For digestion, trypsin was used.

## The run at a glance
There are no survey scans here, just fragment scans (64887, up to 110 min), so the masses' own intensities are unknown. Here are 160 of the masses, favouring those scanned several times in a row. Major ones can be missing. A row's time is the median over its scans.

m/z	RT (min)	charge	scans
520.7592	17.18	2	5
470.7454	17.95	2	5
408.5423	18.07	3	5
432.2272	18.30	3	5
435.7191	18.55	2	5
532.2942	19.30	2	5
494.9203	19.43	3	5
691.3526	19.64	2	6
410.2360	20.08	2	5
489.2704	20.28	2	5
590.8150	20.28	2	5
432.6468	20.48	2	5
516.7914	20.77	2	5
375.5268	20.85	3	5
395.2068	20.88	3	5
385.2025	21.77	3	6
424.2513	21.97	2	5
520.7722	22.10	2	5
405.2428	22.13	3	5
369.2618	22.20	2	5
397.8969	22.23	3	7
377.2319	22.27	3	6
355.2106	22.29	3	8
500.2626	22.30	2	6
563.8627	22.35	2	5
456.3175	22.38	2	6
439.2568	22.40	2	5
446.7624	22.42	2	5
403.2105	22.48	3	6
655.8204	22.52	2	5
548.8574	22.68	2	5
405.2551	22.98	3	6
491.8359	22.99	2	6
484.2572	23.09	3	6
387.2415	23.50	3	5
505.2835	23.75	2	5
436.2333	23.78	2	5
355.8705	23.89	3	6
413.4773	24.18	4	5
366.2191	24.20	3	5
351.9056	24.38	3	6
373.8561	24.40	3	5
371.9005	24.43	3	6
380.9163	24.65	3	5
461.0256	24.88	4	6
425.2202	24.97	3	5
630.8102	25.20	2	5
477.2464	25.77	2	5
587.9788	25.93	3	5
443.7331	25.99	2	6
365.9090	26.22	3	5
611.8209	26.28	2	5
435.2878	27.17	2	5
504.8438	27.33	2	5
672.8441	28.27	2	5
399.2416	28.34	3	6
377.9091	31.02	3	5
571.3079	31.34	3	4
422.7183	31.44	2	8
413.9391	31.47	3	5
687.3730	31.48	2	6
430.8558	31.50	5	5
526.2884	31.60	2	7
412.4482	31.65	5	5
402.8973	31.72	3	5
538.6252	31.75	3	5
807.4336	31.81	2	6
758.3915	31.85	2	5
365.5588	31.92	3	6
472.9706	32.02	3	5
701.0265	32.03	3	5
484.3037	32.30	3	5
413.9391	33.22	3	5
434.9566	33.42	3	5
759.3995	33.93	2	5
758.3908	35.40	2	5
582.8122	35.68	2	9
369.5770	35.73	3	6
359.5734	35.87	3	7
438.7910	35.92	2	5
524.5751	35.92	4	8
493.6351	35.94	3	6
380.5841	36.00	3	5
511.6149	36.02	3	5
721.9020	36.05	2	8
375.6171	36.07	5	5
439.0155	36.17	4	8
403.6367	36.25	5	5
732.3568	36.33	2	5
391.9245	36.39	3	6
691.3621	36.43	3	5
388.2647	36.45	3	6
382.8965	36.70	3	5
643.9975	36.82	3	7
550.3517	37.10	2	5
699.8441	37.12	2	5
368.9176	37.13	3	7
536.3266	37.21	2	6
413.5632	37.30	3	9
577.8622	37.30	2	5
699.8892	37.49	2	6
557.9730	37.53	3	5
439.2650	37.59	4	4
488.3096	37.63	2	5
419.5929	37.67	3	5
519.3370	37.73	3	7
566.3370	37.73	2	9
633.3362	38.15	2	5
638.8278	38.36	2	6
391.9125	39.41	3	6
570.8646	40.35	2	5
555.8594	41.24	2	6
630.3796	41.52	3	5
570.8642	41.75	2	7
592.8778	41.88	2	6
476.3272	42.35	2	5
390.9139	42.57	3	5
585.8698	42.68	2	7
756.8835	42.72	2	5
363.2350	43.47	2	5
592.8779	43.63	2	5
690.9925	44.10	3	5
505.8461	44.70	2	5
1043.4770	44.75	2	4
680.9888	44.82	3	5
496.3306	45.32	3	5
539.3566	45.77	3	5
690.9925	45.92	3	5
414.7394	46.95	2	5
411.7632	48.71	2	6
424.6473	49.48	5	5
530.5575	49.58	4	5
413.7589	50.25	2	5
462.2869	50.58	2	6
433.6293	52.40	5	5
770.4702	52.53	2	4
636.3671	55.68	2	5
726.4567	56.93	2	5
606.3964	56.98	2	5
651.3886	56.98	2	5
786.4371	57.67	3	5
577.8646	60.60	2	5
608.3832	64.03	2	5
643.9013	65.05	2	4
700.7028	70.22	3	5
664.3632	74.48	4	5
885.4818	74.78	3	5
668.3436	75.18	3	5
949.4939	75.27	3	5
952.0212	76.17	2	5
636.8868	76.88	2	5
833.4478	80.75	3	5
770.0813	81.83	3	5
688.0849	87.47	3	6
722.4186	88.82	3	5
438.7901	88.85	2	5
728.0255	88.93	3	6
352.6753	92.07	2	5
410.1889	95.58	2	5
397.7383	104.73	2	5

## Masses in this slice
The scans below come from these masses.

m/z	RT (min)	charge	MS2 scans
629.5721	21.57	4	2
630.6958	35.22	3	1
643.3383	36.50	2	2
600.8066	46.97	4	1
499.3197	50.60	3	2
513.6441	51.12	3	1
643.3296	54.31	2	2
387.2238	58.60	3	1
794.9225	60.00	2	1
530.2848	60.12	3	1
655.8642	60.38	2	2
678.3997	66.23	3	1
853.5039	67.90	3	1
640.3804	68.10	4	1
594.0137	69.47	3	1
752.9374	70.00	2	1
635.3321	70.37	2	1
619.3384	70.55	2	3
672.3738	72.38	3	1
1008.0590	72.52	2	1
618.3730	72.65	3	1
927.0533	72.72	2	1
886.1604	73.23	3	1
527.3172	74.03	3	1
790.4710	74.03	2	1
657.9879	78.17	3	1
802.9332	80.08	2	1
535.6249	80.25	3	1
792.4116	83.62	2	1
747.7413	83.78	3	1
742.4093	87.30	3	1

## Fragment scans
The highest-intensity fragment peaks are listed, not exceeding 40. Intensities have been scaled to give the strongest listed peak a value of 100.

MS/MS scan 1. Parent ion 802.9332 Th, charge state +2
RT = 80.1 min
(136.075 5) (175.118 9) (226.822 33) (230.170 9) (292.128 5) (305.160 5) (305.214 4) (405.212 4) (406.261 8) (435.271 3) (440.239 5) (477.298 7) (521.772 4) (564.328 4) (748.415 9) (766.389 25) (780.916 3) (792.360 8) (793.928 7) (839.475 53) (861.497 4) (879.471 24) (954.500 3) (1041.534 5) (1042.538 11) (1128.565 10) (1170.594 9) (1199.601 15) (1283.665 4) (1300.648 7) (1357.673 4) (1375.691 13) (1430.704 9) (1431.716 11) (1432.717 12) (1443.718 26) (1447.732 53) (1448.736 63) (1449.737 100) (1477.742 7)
Plausible peptides:
1. (+304.21)-TASSDLYQLFR - confident
Fragment ions: y1 +R at 175.12; y3 +LF at 435.27; y6 +LYQ at 839.48; y7 +D at 954.50; y8 +S at 1041.53; y9 +S at 1128.57; y10 +A at 1199.60; b1 +(+304.21)-T at 406.26; b2 +A at 477.30; b3 +S at 564.33; b5 +SD at 766.39; b6 +L at 879.47; b7 +Y at 1042.54; b8 +Q at 1170.59; b9 +L at 1283.67; y2-NH3 at 305.16; p-H2O²⁺ at 793.93; internal LYQ at 405.21; immonium Y at 136.08; intact tag at 305.21

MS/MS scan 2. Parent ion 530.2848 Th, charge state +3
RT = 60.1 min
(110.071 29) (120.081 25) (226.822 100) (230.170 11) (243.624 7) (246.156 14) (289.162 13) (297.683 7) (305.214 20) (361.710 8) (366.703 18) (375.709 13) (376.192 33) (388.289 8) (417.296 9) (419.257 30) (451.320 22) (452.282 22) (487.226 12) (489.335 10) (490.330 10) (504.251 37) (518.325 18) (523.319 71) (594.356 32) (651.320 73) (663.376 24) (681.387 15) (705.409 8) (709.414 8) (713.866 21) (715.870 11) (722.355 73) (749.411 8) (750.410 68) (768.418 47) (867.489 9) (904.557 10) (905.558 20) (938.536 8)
Plausible peptides:
1. (+304.21)-FAASSVAFQSGGR - confident
Fragment ions: y3 +GGR at 289.16; y4 +S at 376.19; y5 +Q at 504.25; y6 +F at 651.32; y7 +A at 722.36; b1 +(+304.21)-F at 452.28; b2 +A at 523.32; b3 +A at 594.36; b4 +S at 681.39; b5 +S at 768.42; b6 +V at 867.49; y5-NH3 at 487.23; y5-H2O²⁺ at 243.62; b4-H2O at 663.38; b5-H2O at 750.41; immonium F at 120.08; intact tag at 305.21

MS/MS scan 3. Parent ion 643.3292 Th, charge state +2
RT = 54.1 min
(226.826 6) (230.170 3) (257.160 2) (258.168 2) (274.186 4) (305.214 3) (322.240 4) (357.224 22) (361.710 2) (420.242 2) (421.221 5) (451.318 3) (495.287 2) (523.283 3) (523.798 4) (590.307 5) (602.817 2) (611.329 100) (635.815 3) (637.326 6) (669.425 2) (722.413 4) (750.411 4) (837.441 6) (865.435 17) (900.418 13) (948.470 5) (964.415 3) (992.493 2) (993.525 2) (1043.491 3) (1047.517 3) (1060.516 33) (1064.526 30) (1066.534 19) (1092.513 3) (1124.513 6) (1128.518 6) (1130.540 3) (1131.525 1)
Plausible peptides:
1. (+304.21)-W(+31.99)NIDM(+15.99)VR - possible
Fragment ions: y2 +VR at 274.19; y3 +M(+15.99) at 421.22; b1 +(+304.21)-W(+31.99) at 523.28; b2 +N at 637.33; b3 +I at 750.41; b4 +D at 865.44; y2-NH3 at 257.16; y3-CH4SO at 357.22; b5-CH4SO at 948.47; a1 at 495.29; a3 at 722.41; a4 at 837.44; p-CH4SO²⁺ at 611.33; intact tag at 305.21

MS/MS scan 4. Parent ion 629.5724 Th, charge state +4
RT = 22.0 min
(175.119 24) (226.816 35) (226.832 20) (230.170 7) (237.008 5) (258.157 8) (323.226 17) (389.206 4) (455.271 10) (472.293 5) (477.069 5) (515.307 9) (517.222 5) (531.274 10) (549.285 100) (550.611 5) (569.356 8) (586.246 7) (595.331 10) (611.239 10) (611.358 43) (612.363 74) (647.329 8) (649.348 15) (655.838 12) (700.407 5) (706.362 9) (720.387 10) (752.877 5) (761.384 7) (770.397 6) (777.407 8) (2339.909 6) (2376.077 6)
Plausible peptides:
1. (+304.21)-SAQ(+0.98)GAGAQQTQGGGQRPDSRPR - probable
Fragment ions: y1 +R at 175.12; y4 +SRP at 515.31; y4²⁺ at 258.16; y12²⁺ at 655.84; y13²⁺ +T at 706.36; y14²⁺ +Q at 770.40; b4 at 649.35; b5 +A at 720.39; b6 +G at 777.41; y12-NH3²⁺ at 647.33; y14-H2O²⁺ at 761.38

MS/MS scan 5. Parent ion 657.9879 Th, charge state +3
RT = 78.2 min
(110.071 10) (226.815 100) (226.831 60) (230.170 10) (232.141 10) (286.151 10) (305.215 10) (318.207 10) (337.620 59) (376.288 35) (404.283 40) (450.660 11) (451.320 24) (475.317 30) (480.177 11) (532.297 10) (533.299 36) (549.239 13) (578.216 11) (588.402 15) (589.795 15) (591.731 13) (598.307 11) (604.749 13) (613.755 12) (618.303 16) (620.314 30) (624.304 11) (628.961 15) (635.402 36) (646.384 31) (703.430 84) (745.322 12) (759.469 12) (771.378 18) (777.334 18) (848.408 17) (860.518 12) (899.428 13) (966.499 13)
Plausible peptides: no peptide assigned

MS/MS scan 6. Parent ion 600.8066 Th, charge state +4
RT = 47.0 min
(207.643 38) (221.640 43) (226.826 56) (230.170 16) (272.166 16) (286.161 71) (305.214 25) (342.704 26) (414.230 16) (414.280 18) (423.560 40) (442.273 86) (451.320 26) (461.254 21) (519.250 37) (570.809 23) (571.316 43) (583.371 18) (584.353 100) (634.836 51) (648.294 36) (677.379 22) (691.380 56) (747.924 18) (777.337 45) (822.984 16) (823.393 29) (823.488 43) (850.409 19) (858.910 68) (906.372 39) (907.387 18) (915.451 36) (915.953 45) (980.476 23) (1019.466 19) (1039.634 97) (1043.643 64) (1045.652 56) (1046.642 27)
Plausible peptides:
1. (+304.21)-HELANDRQLLEEESREQ - confident
Fragment ions: y4 at 519.25; y5 +E at 648.29; y6 +E at 777.34; y7 +E at 906.37; y8 +L at 1019.47; y13²⁺ at 823.39; y14²⁺ +A at 858.91; y15²⁺ +L at 915.45; b1 +(+304.21)-H at 442.27; b1²⁺ at 221.64; b2 +E at 571.32; b2²⁺ at 286.16; b3²⁺ +L at 342.70; b7²⁺ at 570.81; b8²⁺ +Q at 634.84; b8³⁺ at 423.56; b9²⁺ +L at 691.38; b9³⁺ at 461.25; b10²⁺ +L at 747.92; a1 at 414.28; intact tag at 305.21; y15²⁺+i at 915.95

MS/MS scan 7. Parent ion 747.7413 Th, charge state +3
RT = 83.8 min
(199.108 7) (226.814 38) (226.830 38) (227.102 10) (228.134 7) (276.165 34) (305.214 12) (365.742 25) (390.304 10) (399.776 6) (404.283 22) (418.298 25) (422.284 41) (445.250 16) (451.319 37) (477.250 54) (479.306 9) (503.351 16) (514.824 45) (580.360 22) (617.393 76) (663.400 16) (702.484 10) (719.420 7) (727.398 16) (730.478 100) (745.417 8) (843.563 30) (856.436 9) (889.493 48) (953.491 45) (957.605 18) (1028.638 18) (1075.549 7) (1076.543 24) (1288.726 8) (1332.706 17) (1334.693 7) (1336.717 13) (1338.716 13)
Plausible peptides:
1. (+304.21)-VVNIINAMEPEM(+15.99)EK(+304.21) - confident
Fragment ions: y1 +K(+304.21) at 451.32; y2 +E at 580.36; y3 +M(+15.99) at 727.40; y4 +E at 856.44; y5 +P at 953.49; y5²⁺ at 477.25; b1 +(+304.21)-V at 404.28; b2 +V at 503.35; b3 +N at 617.39; b4 +I at 730.48; b5 +I at 843.56; b6 +N at 957.61; b7 +A at 1028.64; b9 +ME at 1288.73; y3-CH4SO at 663.40; y5-CH4SO at 889.49; y5-CH4SO²⁺ at 445.25; a4 at 702.48; internal EP-CO at 199.11; internal EP at 227.10; internal NI at 228.13; intact tag at 305.21

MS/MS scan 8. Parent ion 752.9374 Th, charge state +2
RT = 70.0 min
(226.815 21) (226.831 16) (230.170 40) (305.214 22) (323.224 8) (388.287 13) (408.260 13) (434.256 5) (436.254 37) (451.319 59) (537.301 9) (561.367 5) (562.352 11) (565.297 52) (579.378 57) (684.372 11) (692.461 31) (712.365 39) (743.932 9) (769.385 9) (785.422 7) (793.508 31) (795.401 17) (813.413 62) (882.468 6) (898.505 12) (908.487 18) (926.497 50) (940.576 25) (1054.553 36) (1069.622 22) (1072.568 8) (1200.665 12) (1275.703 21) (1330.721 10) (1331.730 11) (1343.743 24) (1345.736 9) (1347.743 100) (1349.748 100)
Plausible peptides:
1. (+304.21)-MEFTIQK(+304.21) - confident
Fragment ions: y1 +K(+304.21) at 451.32; y2 +Q at 579.38; y3 +I at 692.46; y4 +T at 793.51; y5 +F at 940.58; y6 +E at 1069.62; b1 +(+304.21)-M at 436.25; b2 +E at 565.30; b3 +F at 712.37; b4 +T at 813.41; b5 +I at 926.50; b6 +Q at 1054.55; y2-H2O at 561.37; y2-NH3 at 562.35; b4-H2O at 795.40; b5-H2O at 908.49; a1 at 408.26; a2 at 537.30; a3 at 684.37; a4 at 785.42; a5 at 898.51; p-H2O²⁺ at 743.93; intact tag at 305.21

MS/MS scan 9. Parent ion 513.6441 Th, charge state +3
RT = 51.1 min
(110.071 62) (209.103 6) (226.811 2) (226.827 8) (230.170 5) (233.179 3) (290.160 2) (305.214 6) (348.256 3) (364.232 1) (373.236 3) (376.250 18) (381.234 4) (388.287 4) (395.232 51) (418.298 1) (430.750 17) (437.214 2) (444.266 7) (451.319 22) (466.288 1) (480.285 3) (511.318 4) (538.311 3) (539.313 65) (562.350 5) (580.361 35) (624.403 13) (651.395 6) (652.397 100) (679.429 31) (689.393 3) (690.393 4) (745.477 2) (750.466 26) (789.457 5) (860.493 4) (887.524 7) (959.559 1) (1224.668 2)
Plausible peptides:
1. (+304.21)-AYIHAVEK(+304.21) - confident
Fragment ions: y1 +K(+304.21) at 451.32; y2 +E at 580.36; y3 +V at 679.43; y4 +A at 750.47; y5 +H at 887.52; y5²⁺ at 444.27; b1 +(+304.21)-A at 376.25; b2 +Y at 539.31; b3 +I at 652.40; b4 +H at 789.46; b4²⁺ at 395.23; b5 +A at 860.49; b5²⁺ at 430.75; b6 +V at 959.56; b6²⁺ at 480.29; y2-H2O at 562.35; a1 at 348.26; a2 at 511.32; a3 at 624.40; internal HA at 209.10; internal HAVE at 437.21; immonium H at 110.07; intact tag at 305.21

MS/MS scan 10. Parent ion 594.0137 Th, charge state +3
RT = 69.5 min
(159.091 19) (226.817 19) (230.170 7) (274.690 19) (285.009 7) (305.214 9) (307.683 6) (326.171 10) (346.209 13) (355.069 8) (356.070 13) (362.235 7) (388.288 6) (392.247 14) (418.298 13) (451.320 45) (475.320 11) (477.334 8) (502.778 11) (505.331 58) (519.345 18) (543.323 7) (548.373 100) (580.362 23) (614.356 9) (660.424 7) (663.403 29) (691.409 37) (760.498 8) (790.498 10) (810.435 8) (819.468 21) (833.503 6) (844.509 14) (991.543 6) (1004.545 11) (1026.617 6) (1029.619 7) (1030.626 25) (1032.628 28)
Plausible peptides:
1. (+304.21)-SLWQQGIDPK(+304.21) - confident
Fragment ions: y1 +K(+304.21) at 451.32; y2 +P at 548.37; y2²⁺ at 274.69; y3 +D at 663.40; y5 +GI at 833.50; b1 +(+304.21)-S at 392.25; b2 +L at 505.33; b3 +W at 691.41; b4 +Q at 819.47; b6 +QG at 1004.55; a2 at 477.33; internal IDP at 326.17; immonium W at 159.09; intact tag at 305.21

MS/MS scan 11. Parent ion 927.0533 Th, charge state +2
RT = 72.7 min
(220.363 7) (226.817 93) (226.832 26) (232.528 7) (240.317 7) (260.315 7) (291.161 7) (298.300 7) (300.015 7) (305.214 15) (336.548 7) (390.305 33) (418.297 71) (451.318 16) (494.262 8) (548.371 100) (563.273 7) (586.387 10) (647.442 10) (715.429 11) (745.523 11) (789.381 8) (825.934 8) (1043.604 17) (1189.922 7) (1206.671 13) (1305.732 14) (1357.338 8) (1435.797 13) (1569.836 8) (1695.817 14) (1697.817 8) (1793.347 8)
Plausible peptides:
1. (+304.21)-LPAETINYVPK(+304.21) - confident
Fragment ions: y1 +K(+304.21) at 451.32; y2 +P at 548.37; y3 +V at 647.44; y10 at 1435.80; b1 +(+304.21)-L at 418.30; b3 +PA at 586.39; b4 +E at 715.43; b7 +TIN at 1043.60; b8 +Y at 1206.67; b9 +V at 1305.73; a1 at 390.31; intact tag at 305.21

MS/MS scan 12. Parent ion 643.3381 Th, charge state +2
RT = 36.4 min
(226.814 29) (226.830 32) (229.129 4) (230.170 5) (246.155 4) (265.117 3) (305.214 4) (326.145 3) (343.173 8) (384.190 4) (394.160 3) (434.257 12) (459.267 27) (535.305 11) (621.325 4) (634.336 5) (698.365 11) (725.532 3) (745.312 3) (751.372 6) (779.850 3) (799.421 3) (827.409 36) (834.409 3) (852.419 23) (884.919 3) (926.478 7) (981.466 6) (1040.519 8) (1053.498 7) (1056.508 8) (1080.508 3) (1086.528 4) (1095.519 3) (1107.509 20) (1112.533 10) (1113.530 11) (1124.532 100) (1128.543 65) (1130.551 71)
Plausible peptides:
1. (+304.21)-ETYEVNAR - confident
Fragment ions: y2 +AR at 246.16; y4 +VN at 459.27; y6 +YE at 751.37; y7 +T at 852.42; b1 +(+304.21)-E at 434.26; b2 +T at 535.31; b3 +Y at 698.37; b4 +E at 827.41; b5 +V at 926.48; b6 +N at 1040.52; y2-NH3 at 229.13; y3-NH3 at 343.17; y7-H2O at 834.41; p-H2O²⁺ at 634.34; internal TYE at 394.16; intact tag at 305.21

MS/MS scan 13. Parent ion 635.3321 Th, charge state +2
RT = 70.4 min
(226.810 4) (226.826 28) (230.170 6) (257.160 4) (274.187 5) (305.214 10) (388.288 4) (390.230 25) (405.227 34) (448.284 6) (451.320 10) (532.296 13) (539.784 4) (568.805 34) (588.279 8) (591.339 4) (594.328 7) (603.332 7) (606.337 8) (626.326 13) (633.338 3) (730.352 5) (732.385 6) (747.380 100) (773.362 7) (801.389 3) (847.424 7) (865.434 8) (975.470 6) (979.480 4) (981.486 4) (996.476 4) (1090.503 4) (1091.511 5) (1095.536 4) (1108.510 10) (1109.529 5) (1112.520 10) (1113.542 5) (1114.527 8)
Plausible peptides:
1. (+304.21)-W(+31.99)NIDMVR - probable
Fragment ions: y2 +VR at 274.19; y3 +M at 405.23; y5 +ID at 633.34; y6 +N at 747.38; b4 at 865.43; b5 +M at 996.48; b6 +V at 1095.54; y2-NH3 at 257.16; y6-NH3 at 730.35; b4-H2O at 847.42; p-H2O²⁺ at 626.33; intact tag at 305.21

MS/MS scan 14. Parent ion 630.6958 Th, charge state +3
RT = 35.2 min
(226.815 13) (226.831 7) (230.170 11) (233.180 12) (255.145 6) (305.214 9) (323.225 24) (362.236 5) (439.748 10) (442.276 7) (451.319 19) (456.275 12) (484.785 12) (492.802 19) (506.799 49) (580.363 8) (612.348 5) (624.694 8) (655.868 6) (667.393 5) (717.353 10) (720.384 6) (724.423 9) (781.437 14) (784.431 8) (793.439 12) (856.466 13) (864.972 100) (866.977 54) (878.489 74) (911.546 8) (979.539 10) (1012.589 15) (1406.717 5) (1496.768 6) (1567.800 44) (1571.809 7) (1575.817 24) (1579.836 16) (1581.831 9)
Plausible peptides:
1. (+304.21)-IYQRFPGGQ(+0.98)SK(+304.21) - possible
Fragment ions: y1 +K(+304.21) at 451.32; y3 +Q(+0.98)S at 667.39; y5 +GG at 781.44; y6 +P at 878.49; y6²⁺ at 439.75; b5 at 1012.59; b5²⁺ at 506.80; b8²⁺ +PGG at 612.35; b10²⁺ +Q(+0.98)S at 720.38; p-H2O³⁺ at 624.69; intact tag at 305.21

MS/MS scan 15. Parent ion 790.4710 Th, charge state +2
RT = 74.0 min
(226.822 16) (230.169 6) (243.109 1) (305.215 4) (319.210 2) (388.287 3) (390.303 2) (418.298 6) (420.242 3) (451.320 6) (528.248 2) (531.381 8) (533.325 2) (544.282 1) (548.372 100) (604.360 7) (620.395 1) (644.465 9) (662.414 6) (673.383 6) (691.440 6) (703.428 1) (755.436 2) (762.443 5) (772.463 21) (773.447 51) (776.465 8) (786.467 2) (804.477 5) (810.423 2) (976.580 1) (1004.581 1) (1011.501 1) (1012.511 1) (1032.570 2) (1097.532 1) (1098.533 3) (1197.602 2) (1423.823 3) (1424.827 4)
Plausible peptides:
1. (+304.21)-DLASLPMPK(+304.21) - confident
Fragment ions: y1 +K(+304.21) at 451.32; y2 +P at 548.37; y4 +PM at 776.47; y6 +SL at 976.58; b1 +(+304.21)-D at 420.24; b2 +L at 533.33; b3 +A at 604.36; b5 +SL at 804.48; b7 +PM at 1032.57; b4-H2O at 673.38; b5-H2O at 786.47; a7 at 1004.58; intact tag at 305.22

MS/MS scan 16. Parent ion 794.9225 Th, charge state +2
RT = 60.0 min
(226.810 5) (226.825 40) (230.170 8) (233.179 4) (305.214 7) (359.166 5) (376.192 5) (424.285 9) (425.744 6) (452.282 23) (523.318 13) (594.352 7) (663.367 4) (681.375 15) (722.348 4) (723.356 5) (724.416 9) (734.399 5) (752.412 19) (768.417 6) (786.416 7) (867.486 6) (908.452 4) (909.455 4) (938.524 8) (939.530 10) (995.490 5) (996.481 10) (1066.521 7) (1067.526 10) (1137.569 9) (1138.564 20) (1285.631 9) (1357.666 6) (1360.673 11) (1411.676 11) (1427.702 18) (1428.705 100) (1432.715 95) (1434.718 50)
Same neutral mass as scan 2, in a different charge state and at about the same time. The peaks in common include scan 2's b1, b2, b3, b5, b6, y4 and y7.
Plausible peptides:
1. (+304.21)-FAASSVAFQSGGR - confident
Fragment ions: y4 at 376.19; y7 +AFQ at 722.35; y9 +SV at 908.45; y10 +S at 995.49; y11 +A at 1066.52; y12 +A at 1137.57; b1 +(+304.21)-F at 452.28; b2 +A at 523.32; b3 +A at 594.35; b5 +SS at 768.42; b6 +V at 867.49; b7 +A at 938.52; y4-NH3 at 359.17; b4-H2O at 663.37; a1 at 424.29; p-NH3²⁺ at 786.42; intact tag at 305.21; y9+i at 909.46; b7+i at 939.53

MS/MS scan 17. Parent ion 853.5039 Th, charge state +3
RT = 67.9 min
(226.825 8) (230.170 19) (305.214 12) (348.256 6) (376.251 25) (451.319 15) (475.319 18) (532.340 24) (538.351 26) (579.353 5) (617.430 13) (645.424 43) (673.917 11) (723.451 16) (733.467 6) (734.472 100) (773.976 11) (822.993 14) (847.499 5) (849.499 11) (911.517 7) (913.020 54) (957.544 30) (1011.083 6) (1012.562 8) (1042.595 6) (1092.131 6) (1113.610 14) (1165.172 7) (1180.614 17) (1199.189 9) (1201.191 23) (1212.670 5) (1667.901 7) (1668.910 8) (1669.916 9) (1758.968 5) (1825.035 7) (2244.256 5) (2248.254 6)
Plausible peptides:
1. (+304.21)-AVGLPGDK(+304.21)VTYDPVSK(+304.21) - confident
Fragment ions: y1 +K(+304.21) at 451.32; y2 +S at 538.35; y4 +PV at 734.47; y5 +D at 849.50; y6 +Y at 1012.56; y7 +T at 1113.61; y8 +V at 1212.67; y9²⁺ +K(+304.21) at 822.99; y12²⁺ +PGD at 957.54; y14²⁺ +GL at 1042.60; y15²⁺ +V at 1092.13; b1 +(+304.21)-A at 376.25; b2 +V at 475.32; b3 +G at 532.34; b4 +L at 645.42; b8²⁺ at 673.92; b9²⁺ +V at 723.45; b10²⁺ +T at 773.98; b12 +YD at 1825.04; b12²⁺ at 913.02; b14²⁺ +PV at 1011.08; a1 at 348.26; a4 at 617.43; p-H2O³⁺ at 847.50; intact tag at 305.21

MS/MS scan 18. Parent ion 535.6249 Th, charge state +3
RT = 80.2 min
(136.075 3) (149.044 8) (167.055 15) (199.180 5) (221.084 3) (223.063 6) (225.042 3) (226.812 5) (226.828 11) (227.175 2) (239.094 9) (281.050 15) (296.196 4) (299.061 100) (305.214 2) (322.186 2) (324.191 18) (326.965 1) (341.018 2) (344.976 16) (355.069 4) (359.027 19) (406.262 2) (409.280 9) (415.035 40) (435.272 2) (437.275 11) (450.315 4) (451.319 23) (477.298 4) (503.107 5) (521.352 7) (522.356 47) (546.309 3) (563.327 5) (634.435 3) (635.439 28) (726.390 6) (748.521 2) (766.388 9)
Same neutral mass as scan 1, at another charge and at about the same time. Shared peaks include scan 1's b1, b2, b5 and y3.
Plausible peptides:
1. (+304.21)-TASSDLYQLFR - probable
Fragment ions: y2 +FR at 322.19; y3 +L at 435.27; y4 +Q at 563.33; y5 +Y at 726.39; b1 +(+304.21)-T at 406.26; b2 +A at 477.30; b5 +SSD at 766.39; immonium Y at 136.08; intact tag at 305.21

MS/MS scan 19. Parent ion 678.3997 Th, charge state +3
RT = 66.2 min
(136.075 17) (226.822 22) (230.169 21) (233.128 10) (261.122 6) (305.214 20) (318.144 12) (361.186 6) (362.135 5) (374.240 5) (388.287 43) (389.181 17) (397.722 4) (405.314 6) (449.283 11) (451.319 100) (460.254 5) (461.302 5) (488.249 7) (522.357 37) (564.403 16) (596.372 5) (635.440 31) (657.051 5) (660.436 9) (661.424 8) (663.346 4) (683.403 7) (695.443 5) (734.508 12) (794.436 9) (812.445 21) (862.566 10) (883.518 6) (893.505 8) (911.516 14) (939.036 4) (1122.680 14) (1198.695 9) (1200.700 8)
Plausible peptides:
1. ESYK(+304.21)VPYGAVLAK(+304.21) - confident
Fragment ions: y1 +K(+304.21) at 451.32; y2 +A at 522.36; y3 +L at 635.44; y4 +V at 734.51; y6 +GA at 862.57; y8 +PY at 1122.68; b4 at 812.45; b5 +V at 911.52; b3-H2O at 362.14; b4-H2O at 794.44; b4-H2O²⁺ at 397.72; b5-H2O at 893.51; a5 at 883.52; internal PY-CO at 233.13; internal PY at 261.12; internal PYG at 318.14; internal PYGA at 389.18; internal PYGAV at 488.25; internal YK(+304.21) at 596.37; internal SYK(+304.21) at 683.40; internal YK(+304.21)V at 695.44; immonium Y at 136.08; intact tag at 305.21

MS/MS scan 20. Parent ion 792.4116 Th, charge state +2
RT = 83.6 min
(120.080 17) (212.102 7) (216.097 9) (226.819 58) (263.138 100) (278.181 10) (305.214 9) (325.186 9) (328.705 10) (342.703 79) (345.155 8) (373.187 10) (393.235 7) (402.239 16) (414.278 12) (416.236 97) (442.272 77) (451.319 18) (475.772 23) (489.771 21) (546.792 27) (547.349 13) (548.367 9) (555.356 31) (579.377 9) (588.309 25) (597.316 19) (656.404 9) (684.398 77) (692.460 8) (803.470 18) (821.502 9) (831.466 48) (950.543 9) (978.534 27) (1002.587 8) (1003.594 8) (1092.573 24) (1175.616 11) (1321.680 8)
Plausible peptides:
1. (+304.21)-HLEFFNTQPF - confident
Fragment ions: y2 +PF at 263.14; b1 +(+304.21)-H at 442.27; b2 +L at 555.36; b3 +E at 684.40; b4 +F at 831.47; b5 +F at 978.53; b5²⁺ at 489.77; b6 +N at 1092.57; b6²⁺ at 546.79; b7²⁺ +T at 597.32; b8 +Q at 1321.68; y3-H2O at 373.19; b7-H2O at 1175.62; b7-H2O²⁺ at 588.31; a1 at 414.28; a3 at 656.40; a4 at 803.47; a5 at 950.54; internal NT at 216.10; immonium F at 120.08; intact tag at 305.21

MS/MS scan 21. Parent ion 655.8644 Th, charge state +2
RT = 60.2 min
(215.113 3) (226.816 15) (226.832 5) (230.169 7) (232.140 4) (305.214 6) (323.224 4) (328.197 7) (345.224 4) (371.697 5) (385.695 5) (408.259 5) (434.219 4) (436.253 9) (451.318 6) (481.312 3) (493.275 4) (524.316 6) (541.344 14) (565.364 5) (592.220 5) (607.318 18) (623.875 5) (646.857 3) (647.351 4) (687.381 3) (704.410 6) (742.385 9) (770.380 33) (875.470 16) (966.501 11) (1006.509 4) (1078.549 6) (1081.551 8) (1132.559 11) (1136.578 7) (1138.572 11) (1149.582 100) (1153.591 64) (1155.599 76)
Plausible peptides:
1. (+304.21)-MGNYPVLGR - confident
Fragment ions: y2 +GR at 232.14; y3 +L at 345.22; y5 +PV at 541.34; y6 +Y at 704.41; y8 +GN at 875.47; b1 +(+304.21)-M at 436.25; b2 +G at 493.28; b3 +N at 607.32; b4 +Y at 770.38; b6 +PV at 966.50; y2-NH3 at 215.11; y3-NH3 at 328.20; y5-NH3 at 524.32; y6-NH3 at 687.38; a1 at 408.26; a4 at 742.39; p-H2O²⁺ at 646.86; p-NH3²⁺ at 647.35; intact tag at 305.21

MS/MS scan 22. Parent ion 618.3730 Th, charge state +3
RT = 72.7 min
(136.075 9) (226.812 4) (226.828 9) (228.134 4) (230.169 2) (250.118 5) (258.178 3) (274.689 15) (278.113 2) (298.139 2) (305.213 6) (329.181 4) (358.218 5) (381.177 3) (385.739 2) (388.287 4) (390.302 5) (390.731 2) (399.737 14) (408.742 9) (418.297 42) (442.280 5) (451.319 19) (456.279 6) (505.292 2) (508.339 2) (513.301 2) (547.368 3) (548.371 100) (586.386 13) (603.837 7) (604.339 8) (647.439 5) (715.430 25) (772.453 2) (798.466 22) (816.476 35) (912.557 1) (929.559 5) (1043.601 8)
The same neutral mass as scan 11, at another charge and at about the same time. The peaks in common include that scan's b1, b3, b4, b7, y1, y2 and y3.
Plausible peptides:
1. (+304.21)-LPAETINYVPK(+304.21) - confident
Fragment ions: y1 +K(+304.21) at 451.32; y2 +P at 548.37; y2²⁺ at 274.69; y3 +V at 647.44; b1 +(+304.21)-L at 418.30; b3 +PA at 586.39; b4 +E at 715.43; b5 +T at 816.48; b6 +I at 929.56; b7 +N at 1043.60; b5-H2O at 798.47; a1 at 390.30; internal IN at 228.13; internal NY-CO at 250.12; internal NY at 278.11; internal PAE at 298.14; internal TIN at 329.18; immonium Y at 136.08; intact tag at 305.21

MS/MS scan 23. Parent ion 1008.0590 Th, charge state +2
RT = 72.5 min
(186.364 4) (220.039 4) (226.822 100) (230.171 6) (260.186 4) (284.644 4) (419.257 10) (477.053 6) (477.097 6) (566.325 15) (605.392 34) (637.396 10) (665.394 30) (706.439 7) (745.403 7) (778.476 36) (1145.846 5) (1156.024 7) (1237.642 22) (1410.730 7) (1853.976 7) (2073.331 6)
Plausible peptides:
1. (+304.21)-NFVIPSESMTPGK(+304.21) - confident
Fragment ions: y3 +PGK(+304.21) at 605.39; y4 +T at 706.44; y9 at 1237.64; b1 +(+304.21)-N at 419.26; b2 +F at 566.33; b3 +V at 665.39; b4 +I at 778.48; b10 at 1410.73; a3 at 637.40

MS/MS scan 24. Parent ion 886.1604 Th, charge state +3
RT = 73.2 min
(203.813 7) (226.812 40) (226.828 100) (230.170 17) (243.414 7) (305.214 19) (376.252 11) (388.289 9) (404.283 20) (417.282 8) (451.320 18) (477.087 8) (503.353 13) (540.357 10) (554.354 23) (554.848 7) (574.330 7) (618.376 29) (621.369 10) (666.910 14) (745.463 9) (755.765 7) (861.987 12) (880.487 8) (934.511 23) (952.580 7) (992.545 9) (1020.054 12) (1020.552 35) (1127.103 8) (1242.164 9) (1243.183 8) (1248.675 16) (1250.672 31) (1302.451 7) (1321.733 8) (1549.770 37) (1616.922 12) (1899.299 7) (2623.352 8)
Plausible peptides:
1. (+304.21)-VVDGK(+304.21)PQFQDNFVTLANR - probable
Fragment ions: y5 at 574.33; y8 +NFV at 934.51; y13 at 1549.77; y15²⁺ +GK(+304.21) at 1020.05; y17²⁺ +VD at 1127.10; b1 +(+304.21)-V at 404.28; b2 +V at 503.35; b3 +D at 618.38; b5²⁺ +GK(+304.21) at 554.35; b7²⁺ +PQ at 666.91; b10²⁺ +FQD at 861.99; b12²⁺ +NF at 992.55; p-NH3³⁺ at 880.49; intact tag at 305.21

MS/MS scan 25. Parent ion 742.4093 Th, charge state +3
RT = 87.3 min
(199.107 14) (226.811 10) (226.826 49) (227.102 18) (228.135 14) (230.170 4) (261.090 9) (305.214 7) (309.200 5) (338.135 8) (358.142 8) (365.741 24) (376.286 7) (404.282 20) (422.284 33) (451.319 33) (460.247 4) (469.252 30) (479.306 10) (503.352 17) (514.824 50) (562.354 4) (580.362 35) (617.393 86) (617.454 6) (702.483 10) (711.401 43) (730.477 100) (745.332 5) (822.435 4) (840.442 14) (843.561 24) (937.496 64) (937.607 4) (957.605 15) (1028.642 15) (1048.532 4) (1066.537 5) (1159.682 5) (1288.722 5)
Against scan 7, this peptide measures about 16.00 Da lighter. Recurring here: that scan's b3, b4, b5, b6, b7, b9, y1 and y2. Shifted by that mass, divided by the ion's charge: that scan's y3 to 711.40, y4 to 840.44, y5 to 937.50, y5²⁺ to 469.25.
Plausible peptides:
1. (+304.21)-VVNIINAMEPEMEK(+304.21) - confident
Fragment ions: y1 +K(+304.21) at 451.32; y2 +E at 580.36; y3 +M at 711.40; y4 +E at 840.44; y5 +P at 937.50; y5²⁺ at 469.25; y6 +E at 1066.54; b1 +(+304.21)-V at 404.28; b2 +V at 503.35; b3 +N at 617.39; b4 +I at 730.48; b5 +I at 843.56; b6 +N at 957.61; b7 +A at 1028.64; b8 +M at 1159.68; b9 +E at 1288.72; y2-H2O at 562.35; y4-H2O at 822.44; y5-H2O²⁺ at 460.25; y6-H2O at 1048.53; a1 at 376.29; a4 at 702.48; internal EP-CO at 199.11; internal EP at 227.10; internal NI at 228.14; internal ME at 261.09; internal MEP at 358.14; intact tag at 305.21

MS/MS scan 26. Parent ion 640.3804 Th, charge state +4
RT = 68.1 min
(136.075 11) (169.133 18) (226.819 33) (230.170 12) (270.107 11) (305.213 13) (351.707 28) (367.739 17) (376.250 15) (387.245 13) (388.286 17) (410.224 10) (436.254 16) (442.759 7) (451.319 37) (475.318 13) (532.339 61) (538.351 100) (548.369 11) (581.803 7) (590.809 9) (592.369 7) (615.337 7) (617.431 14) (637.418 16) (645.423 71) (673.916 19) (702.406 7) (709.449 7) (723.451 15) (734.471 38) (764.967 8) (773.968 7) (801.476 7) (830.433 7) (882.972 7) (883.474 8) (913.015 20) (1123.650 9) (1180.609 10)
Same neutral mass as scan 17, at another charge and at about the same time. The peaks in common include that scan's b4, b8²⁺, b9²⁺, b10²⁺, b12²⁺, y1, y2 and y4.
Plausible peptides:
1. (+304.21)-AVGLPGDK(+304.21)VTYDPVSK(+304.21) - confident
Fragment ions: y1 +K(+304.21) at 451.32; y2 +S at 538.35; y3 +V at 637.42; y4 +P at 734.47; y4²⁺ at 367.74; b1 +(+304.21)-A at 376.25; b2 +V at 475.32; b3 +G at 532.34; b4 +L at 645.42; b8²⁺ at 673.92; b9²⁺ +V at 723.45; b10²⁺ +T at 773.97; b12²⁺ +YD at 913.02; b10-H2O²⁺ at 764.97; a4 at 617.43; internal PGD at 270.11; internal PGDK(+304.21) at 702.41; internal PGDK(+304.21)V at 801.48; immonium Y at 136.08; intact tag at 305.21

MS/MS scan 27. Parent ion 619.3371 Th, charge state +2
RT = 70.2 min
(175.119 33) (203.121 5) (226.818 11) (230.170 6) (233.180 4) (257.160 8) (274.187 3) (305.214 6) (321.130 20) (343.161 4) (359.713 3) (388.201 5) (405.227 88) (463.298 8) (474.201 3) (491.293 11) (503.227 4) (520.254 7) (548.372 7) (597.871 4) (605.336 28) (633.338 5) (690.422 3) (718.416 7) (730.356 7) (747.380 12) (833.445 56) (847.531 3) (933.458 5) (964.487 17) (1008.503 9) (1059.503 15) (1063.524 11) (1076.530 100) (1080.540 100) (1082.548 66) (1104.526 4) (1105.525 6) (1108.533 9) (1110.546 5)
Against scan 13, the neutral mass is about 31.99 Da lighter. Shared peaks include that scan's y2, y3, y5 and y6. Moved by the same mass: that scan's b4 to 833.45, b5 to 964.49.
Plausible peptides:
1. (+304.21)-WNIDMVR - confident
Fragment ions: y1 +R at 175.12; y2 +V at 274.19; y3 +M at 405.23; y4 +D at 520.25; y5 +I at 633.34; y6 +N at 747.38; b1 +(+304.21)-W at 491.29; b2 +N at 605.34; b3 +I at 718.42; b4 +D at 833.45; b5 +M at 964.49; y2-NH3 at 257.16; y3-NH3 at 388.20; y4-NH3 at 503.23; y6-NH3 at 730.36; a1 at 463.30; a3 at 690.42; internal NID at 343.16; internal NIDM at 474.20; intact tag at 305.21

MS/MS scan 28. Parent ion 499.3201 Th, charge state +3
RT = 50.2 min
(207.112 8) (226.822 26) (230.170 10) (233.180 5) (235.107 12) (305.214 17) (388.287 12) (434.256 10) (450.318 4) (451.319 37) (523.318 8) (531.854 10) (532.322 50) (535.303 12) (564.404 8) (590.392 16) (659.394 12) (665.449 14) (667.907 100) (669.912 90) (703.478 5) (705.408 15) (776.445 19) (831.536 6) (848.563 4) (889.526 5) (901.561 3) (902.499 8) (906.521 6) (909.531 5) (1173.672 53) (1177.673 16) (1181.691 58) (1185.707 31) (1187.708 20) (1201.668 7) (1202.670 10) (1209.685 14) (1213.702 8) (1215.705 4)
Plausible peptides:
1. (+304.21)-ETLGAIRK(+304.21) - confident
Fragment ions: y1 +K(+304.21) at 451.32; y5 at 848.56; y7²⁺ +TL at 531.85; b1 +(+304.21)-E at 434.26; b2 +T at 535.30; b4 +LG at 705.41; b5 +A at 776.45; b6 +I at 889.53; b7²⁺ +R at 523.32; y2-NH3 at 590.39; y3-NH3 at 703.48; y5-NH3 at 831.54; intact tag at 305.21

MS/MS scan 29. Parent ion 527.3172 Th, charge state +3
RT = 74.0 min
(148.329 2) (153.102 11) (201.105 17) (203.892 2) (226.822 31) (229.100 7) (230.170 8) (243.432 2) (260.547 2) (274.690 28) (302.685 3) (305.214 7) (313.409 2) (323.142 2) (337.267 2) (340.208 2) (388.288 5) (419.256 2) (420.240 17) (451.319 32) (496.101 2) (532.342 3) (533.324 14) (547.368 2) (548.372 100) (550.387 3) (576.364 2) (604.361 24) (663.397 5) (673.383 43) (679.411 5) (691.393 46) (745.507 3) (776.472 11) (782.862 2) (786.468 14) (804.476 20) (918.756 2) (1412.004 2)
The same neutral mass as scan 15, at another charge and at about the same time. Shared peaks include that scan's b1, b2, b3, b5, y1 and y2.
Plausible peptides:
1. (+304.21)-DLASLPMPK(+304.21) - confident
Fragment ions: y1 +K(+304.21) at 451.32; y2 +P at 548.37; y2²⁺ at 274.69; y3 +M at 679.41; y3²⁺ at 340.21; b1 +(+304.21)-D at 420.24; b2 +L at 533.32; b3 +A at 604.36; b4 +S at 691.39; b5 +L at 804.48; b4-H2O at 673.38; b5-H2O at 786.47; a3 at 576.36; a4 at 663.40; internal PM-CO at 201.11; internal PM at 229.10; intact tag at 305.21

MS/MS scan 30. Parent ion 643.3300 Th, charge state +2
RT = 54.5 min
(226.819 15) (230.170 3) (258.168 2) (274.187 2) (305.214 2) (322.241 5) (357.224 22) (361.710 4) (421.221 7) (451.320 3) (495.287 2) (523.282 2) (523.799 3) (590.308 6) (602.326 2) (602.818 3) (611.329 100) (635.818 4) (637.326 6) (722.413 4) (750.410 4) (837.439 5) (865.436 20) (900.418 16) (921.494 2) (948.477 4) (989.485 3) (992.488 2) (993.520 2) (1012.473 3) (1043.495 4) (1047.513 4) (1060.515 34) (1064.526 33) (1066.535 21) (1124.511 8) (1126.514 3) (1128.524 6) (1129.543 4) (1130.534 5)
Plausible peptides:
1. (+304.21)-W(+31.99)NIDM(+15.99)VR - possible
Fragment ions: y2 +VR at 274.19; y3 +M(+15.99) at 421.22; b1 +(+304.21)-W(+31.99) at 523.28; b2 +N at 637.33; b3 +I at 750.41; b4 +D at 865.44; b5 +M(+15.99) at 1012.47; y3-CH4SO at 357.22; b5-CH4SO at 948.48; a1 at 495.29; a3 at 722.41; a4 at 837.44; p-CH4SO²⁺ at 611.33; intact tag at 305.21

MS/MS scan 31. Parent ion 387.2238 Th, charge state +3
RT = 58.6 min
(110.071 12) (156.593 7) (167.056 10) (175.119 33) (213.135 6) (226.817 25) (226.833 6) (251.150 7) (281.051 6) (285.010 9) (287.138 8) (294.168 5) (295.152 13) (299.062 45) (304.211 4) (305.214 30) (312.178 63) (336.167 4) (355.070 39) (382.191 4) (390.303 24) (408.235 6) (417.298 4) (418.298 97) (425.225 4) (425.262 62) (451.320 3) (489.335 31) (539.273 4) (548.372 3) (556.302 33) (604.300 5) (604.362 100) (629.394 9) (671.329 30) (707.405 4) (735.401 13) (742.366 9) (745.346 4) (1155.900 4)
Plausible peptides:
1. (+304.21)-LADMLHR - confident
Fragment ions: y1 +R at 175.12; y2 +H at 312.18; y2²⁺ at 156.59; y3 +L at 425.26; y3²⁺ at 213.14; y4 +M at 556.30; y5 +D at 671.33; y5²⁺ at 336.17; y6 +A at 742.37; b1 +(+304.21)-L at 418.30; b2 +A at 489.34; b3 +D at 604.36; b4 +M at 735.40; y2-H2O at 294.17; y2-NH3 at 295.15; y3-NH3 at 408.24; y4-NH3 at 539.27; a1 at 390.30; a4 at 707.41; internal LH at 251.15; internal MLH at 382.19; immonium H at 110.07; intact tag at 305.21

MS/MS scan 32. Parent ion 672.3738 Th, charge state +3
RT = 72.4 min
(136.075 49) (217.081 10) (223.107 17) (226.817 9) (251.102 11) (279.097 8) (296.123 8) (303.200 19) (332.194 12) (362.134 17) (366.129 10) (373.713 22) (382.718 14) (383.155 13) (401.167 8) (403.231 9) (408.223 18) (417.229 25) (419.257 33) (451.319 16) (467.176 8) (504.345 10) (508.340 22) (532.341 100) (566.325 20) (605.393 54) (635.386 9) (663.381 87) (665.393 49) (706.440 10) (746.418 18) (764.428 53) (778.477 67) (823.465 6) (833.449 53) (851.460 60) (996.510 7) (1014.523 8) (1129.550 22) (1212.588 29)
The same neutral mass as scan 23, in a different charge state and at about the same time. Recurring here: scan 23's b1, b2, b3, b4, y3 and y4.
Plausible peptides:
1. (+304.21)-NFVIPSESMTPGK(+304.21) - confident
Fragment ions: y1 +K(+304.21) at 451.32; y2 +G at 508.34; y3 +P at 605.39; y3²⁺ at 303.20; y4 +T at 706.44; b1 +(+304.21)-N at 419.26; b2 +F at 566.33; b3 +V at 665.39; b4 +I at 778.48; internal PSES at 401.17

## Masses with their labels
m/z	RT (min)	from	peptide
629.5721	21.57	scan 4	(+304.21)-SAQ(+0.98)GAGAQQTQGGGQRPDSRPR
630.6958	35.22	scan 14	(+304.21)-IYQRFPGGQ(+0.98)SK(+304.21) (uncertain)
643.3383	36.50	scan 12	(+304.21)-ETYEVNAR
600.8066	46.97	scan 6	(+304.21)-HELANDRQLLEEESREQ
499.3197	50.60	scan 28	(+304.21)-ETLGAIRK(+304.21)
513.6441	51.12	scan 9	(+304.21)-AYIHAVEK(+304.21)
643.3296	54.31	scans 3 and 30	(+304.21)-W(+31.99)NIDM(+15.99)VR (only a guess)
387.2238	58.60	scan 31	(+304.21)-LADMLHR
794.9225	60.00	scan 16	(+304.21)-FAASSVAFQSGGR
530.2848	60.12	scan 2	(+304.21)-FAASSVAFQSGGR
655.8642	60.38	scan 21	(+304.21)-MGNYPVLGR
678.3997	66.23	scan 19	ESYK(+304.21)VPYGAVLAK(+304.21)
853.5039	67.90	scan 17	(+304.21)-AVGLPGDK(+304.21)VTYDPVSK(+304.21)
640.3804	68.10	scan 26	(+304.21)-AVGLPGDK(+304.21)VTYDPVSK(+304.21)
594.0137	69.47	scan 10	(+304.21)-SLWQQGIDPK(+304.21)
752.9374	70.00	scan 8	(+304.21)-MEFTIQK(+304.21)
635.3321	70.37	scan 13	(+304.21)-W(+31.99)NIDMVR
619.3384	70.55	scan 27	(+304.21)-WNIDMVR
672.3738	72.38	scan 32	(+304.21)-NFVIPSESMTPGK(+304.21)
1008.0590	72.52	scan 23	(+304.21)-NFVIPSESMTPGK(+304.21)
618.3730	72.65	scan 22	(+304.21)-LPAETINYVPK(+304.21)
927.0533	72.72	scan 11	(+304.21)-LPAETINYVPK(+304.21)
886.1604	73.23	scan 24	(+304.21)-VVDGK(+304.21)PQFQDNFVTLANR
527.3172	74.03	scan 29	(+304.21)-DLASLPMPK(+304.21)
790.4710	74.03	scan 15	(+304.21)-DLASLPMPK(+304.21)
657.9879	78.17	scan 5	unlabelled
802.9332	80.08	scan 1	(+304.21)-TASSDLYQLFR
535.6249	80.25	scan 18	(+304.21)-TASSDLYQLFR
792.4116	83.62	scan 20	(+304.21)-HLEFFNTQPF
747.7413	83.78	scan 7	(+304.21)-VVNIINAMEPEM(+15.99)EK(+304.21)
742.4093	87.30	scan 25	(+304.21)-VVNIINAMEPEMEK(+304.21)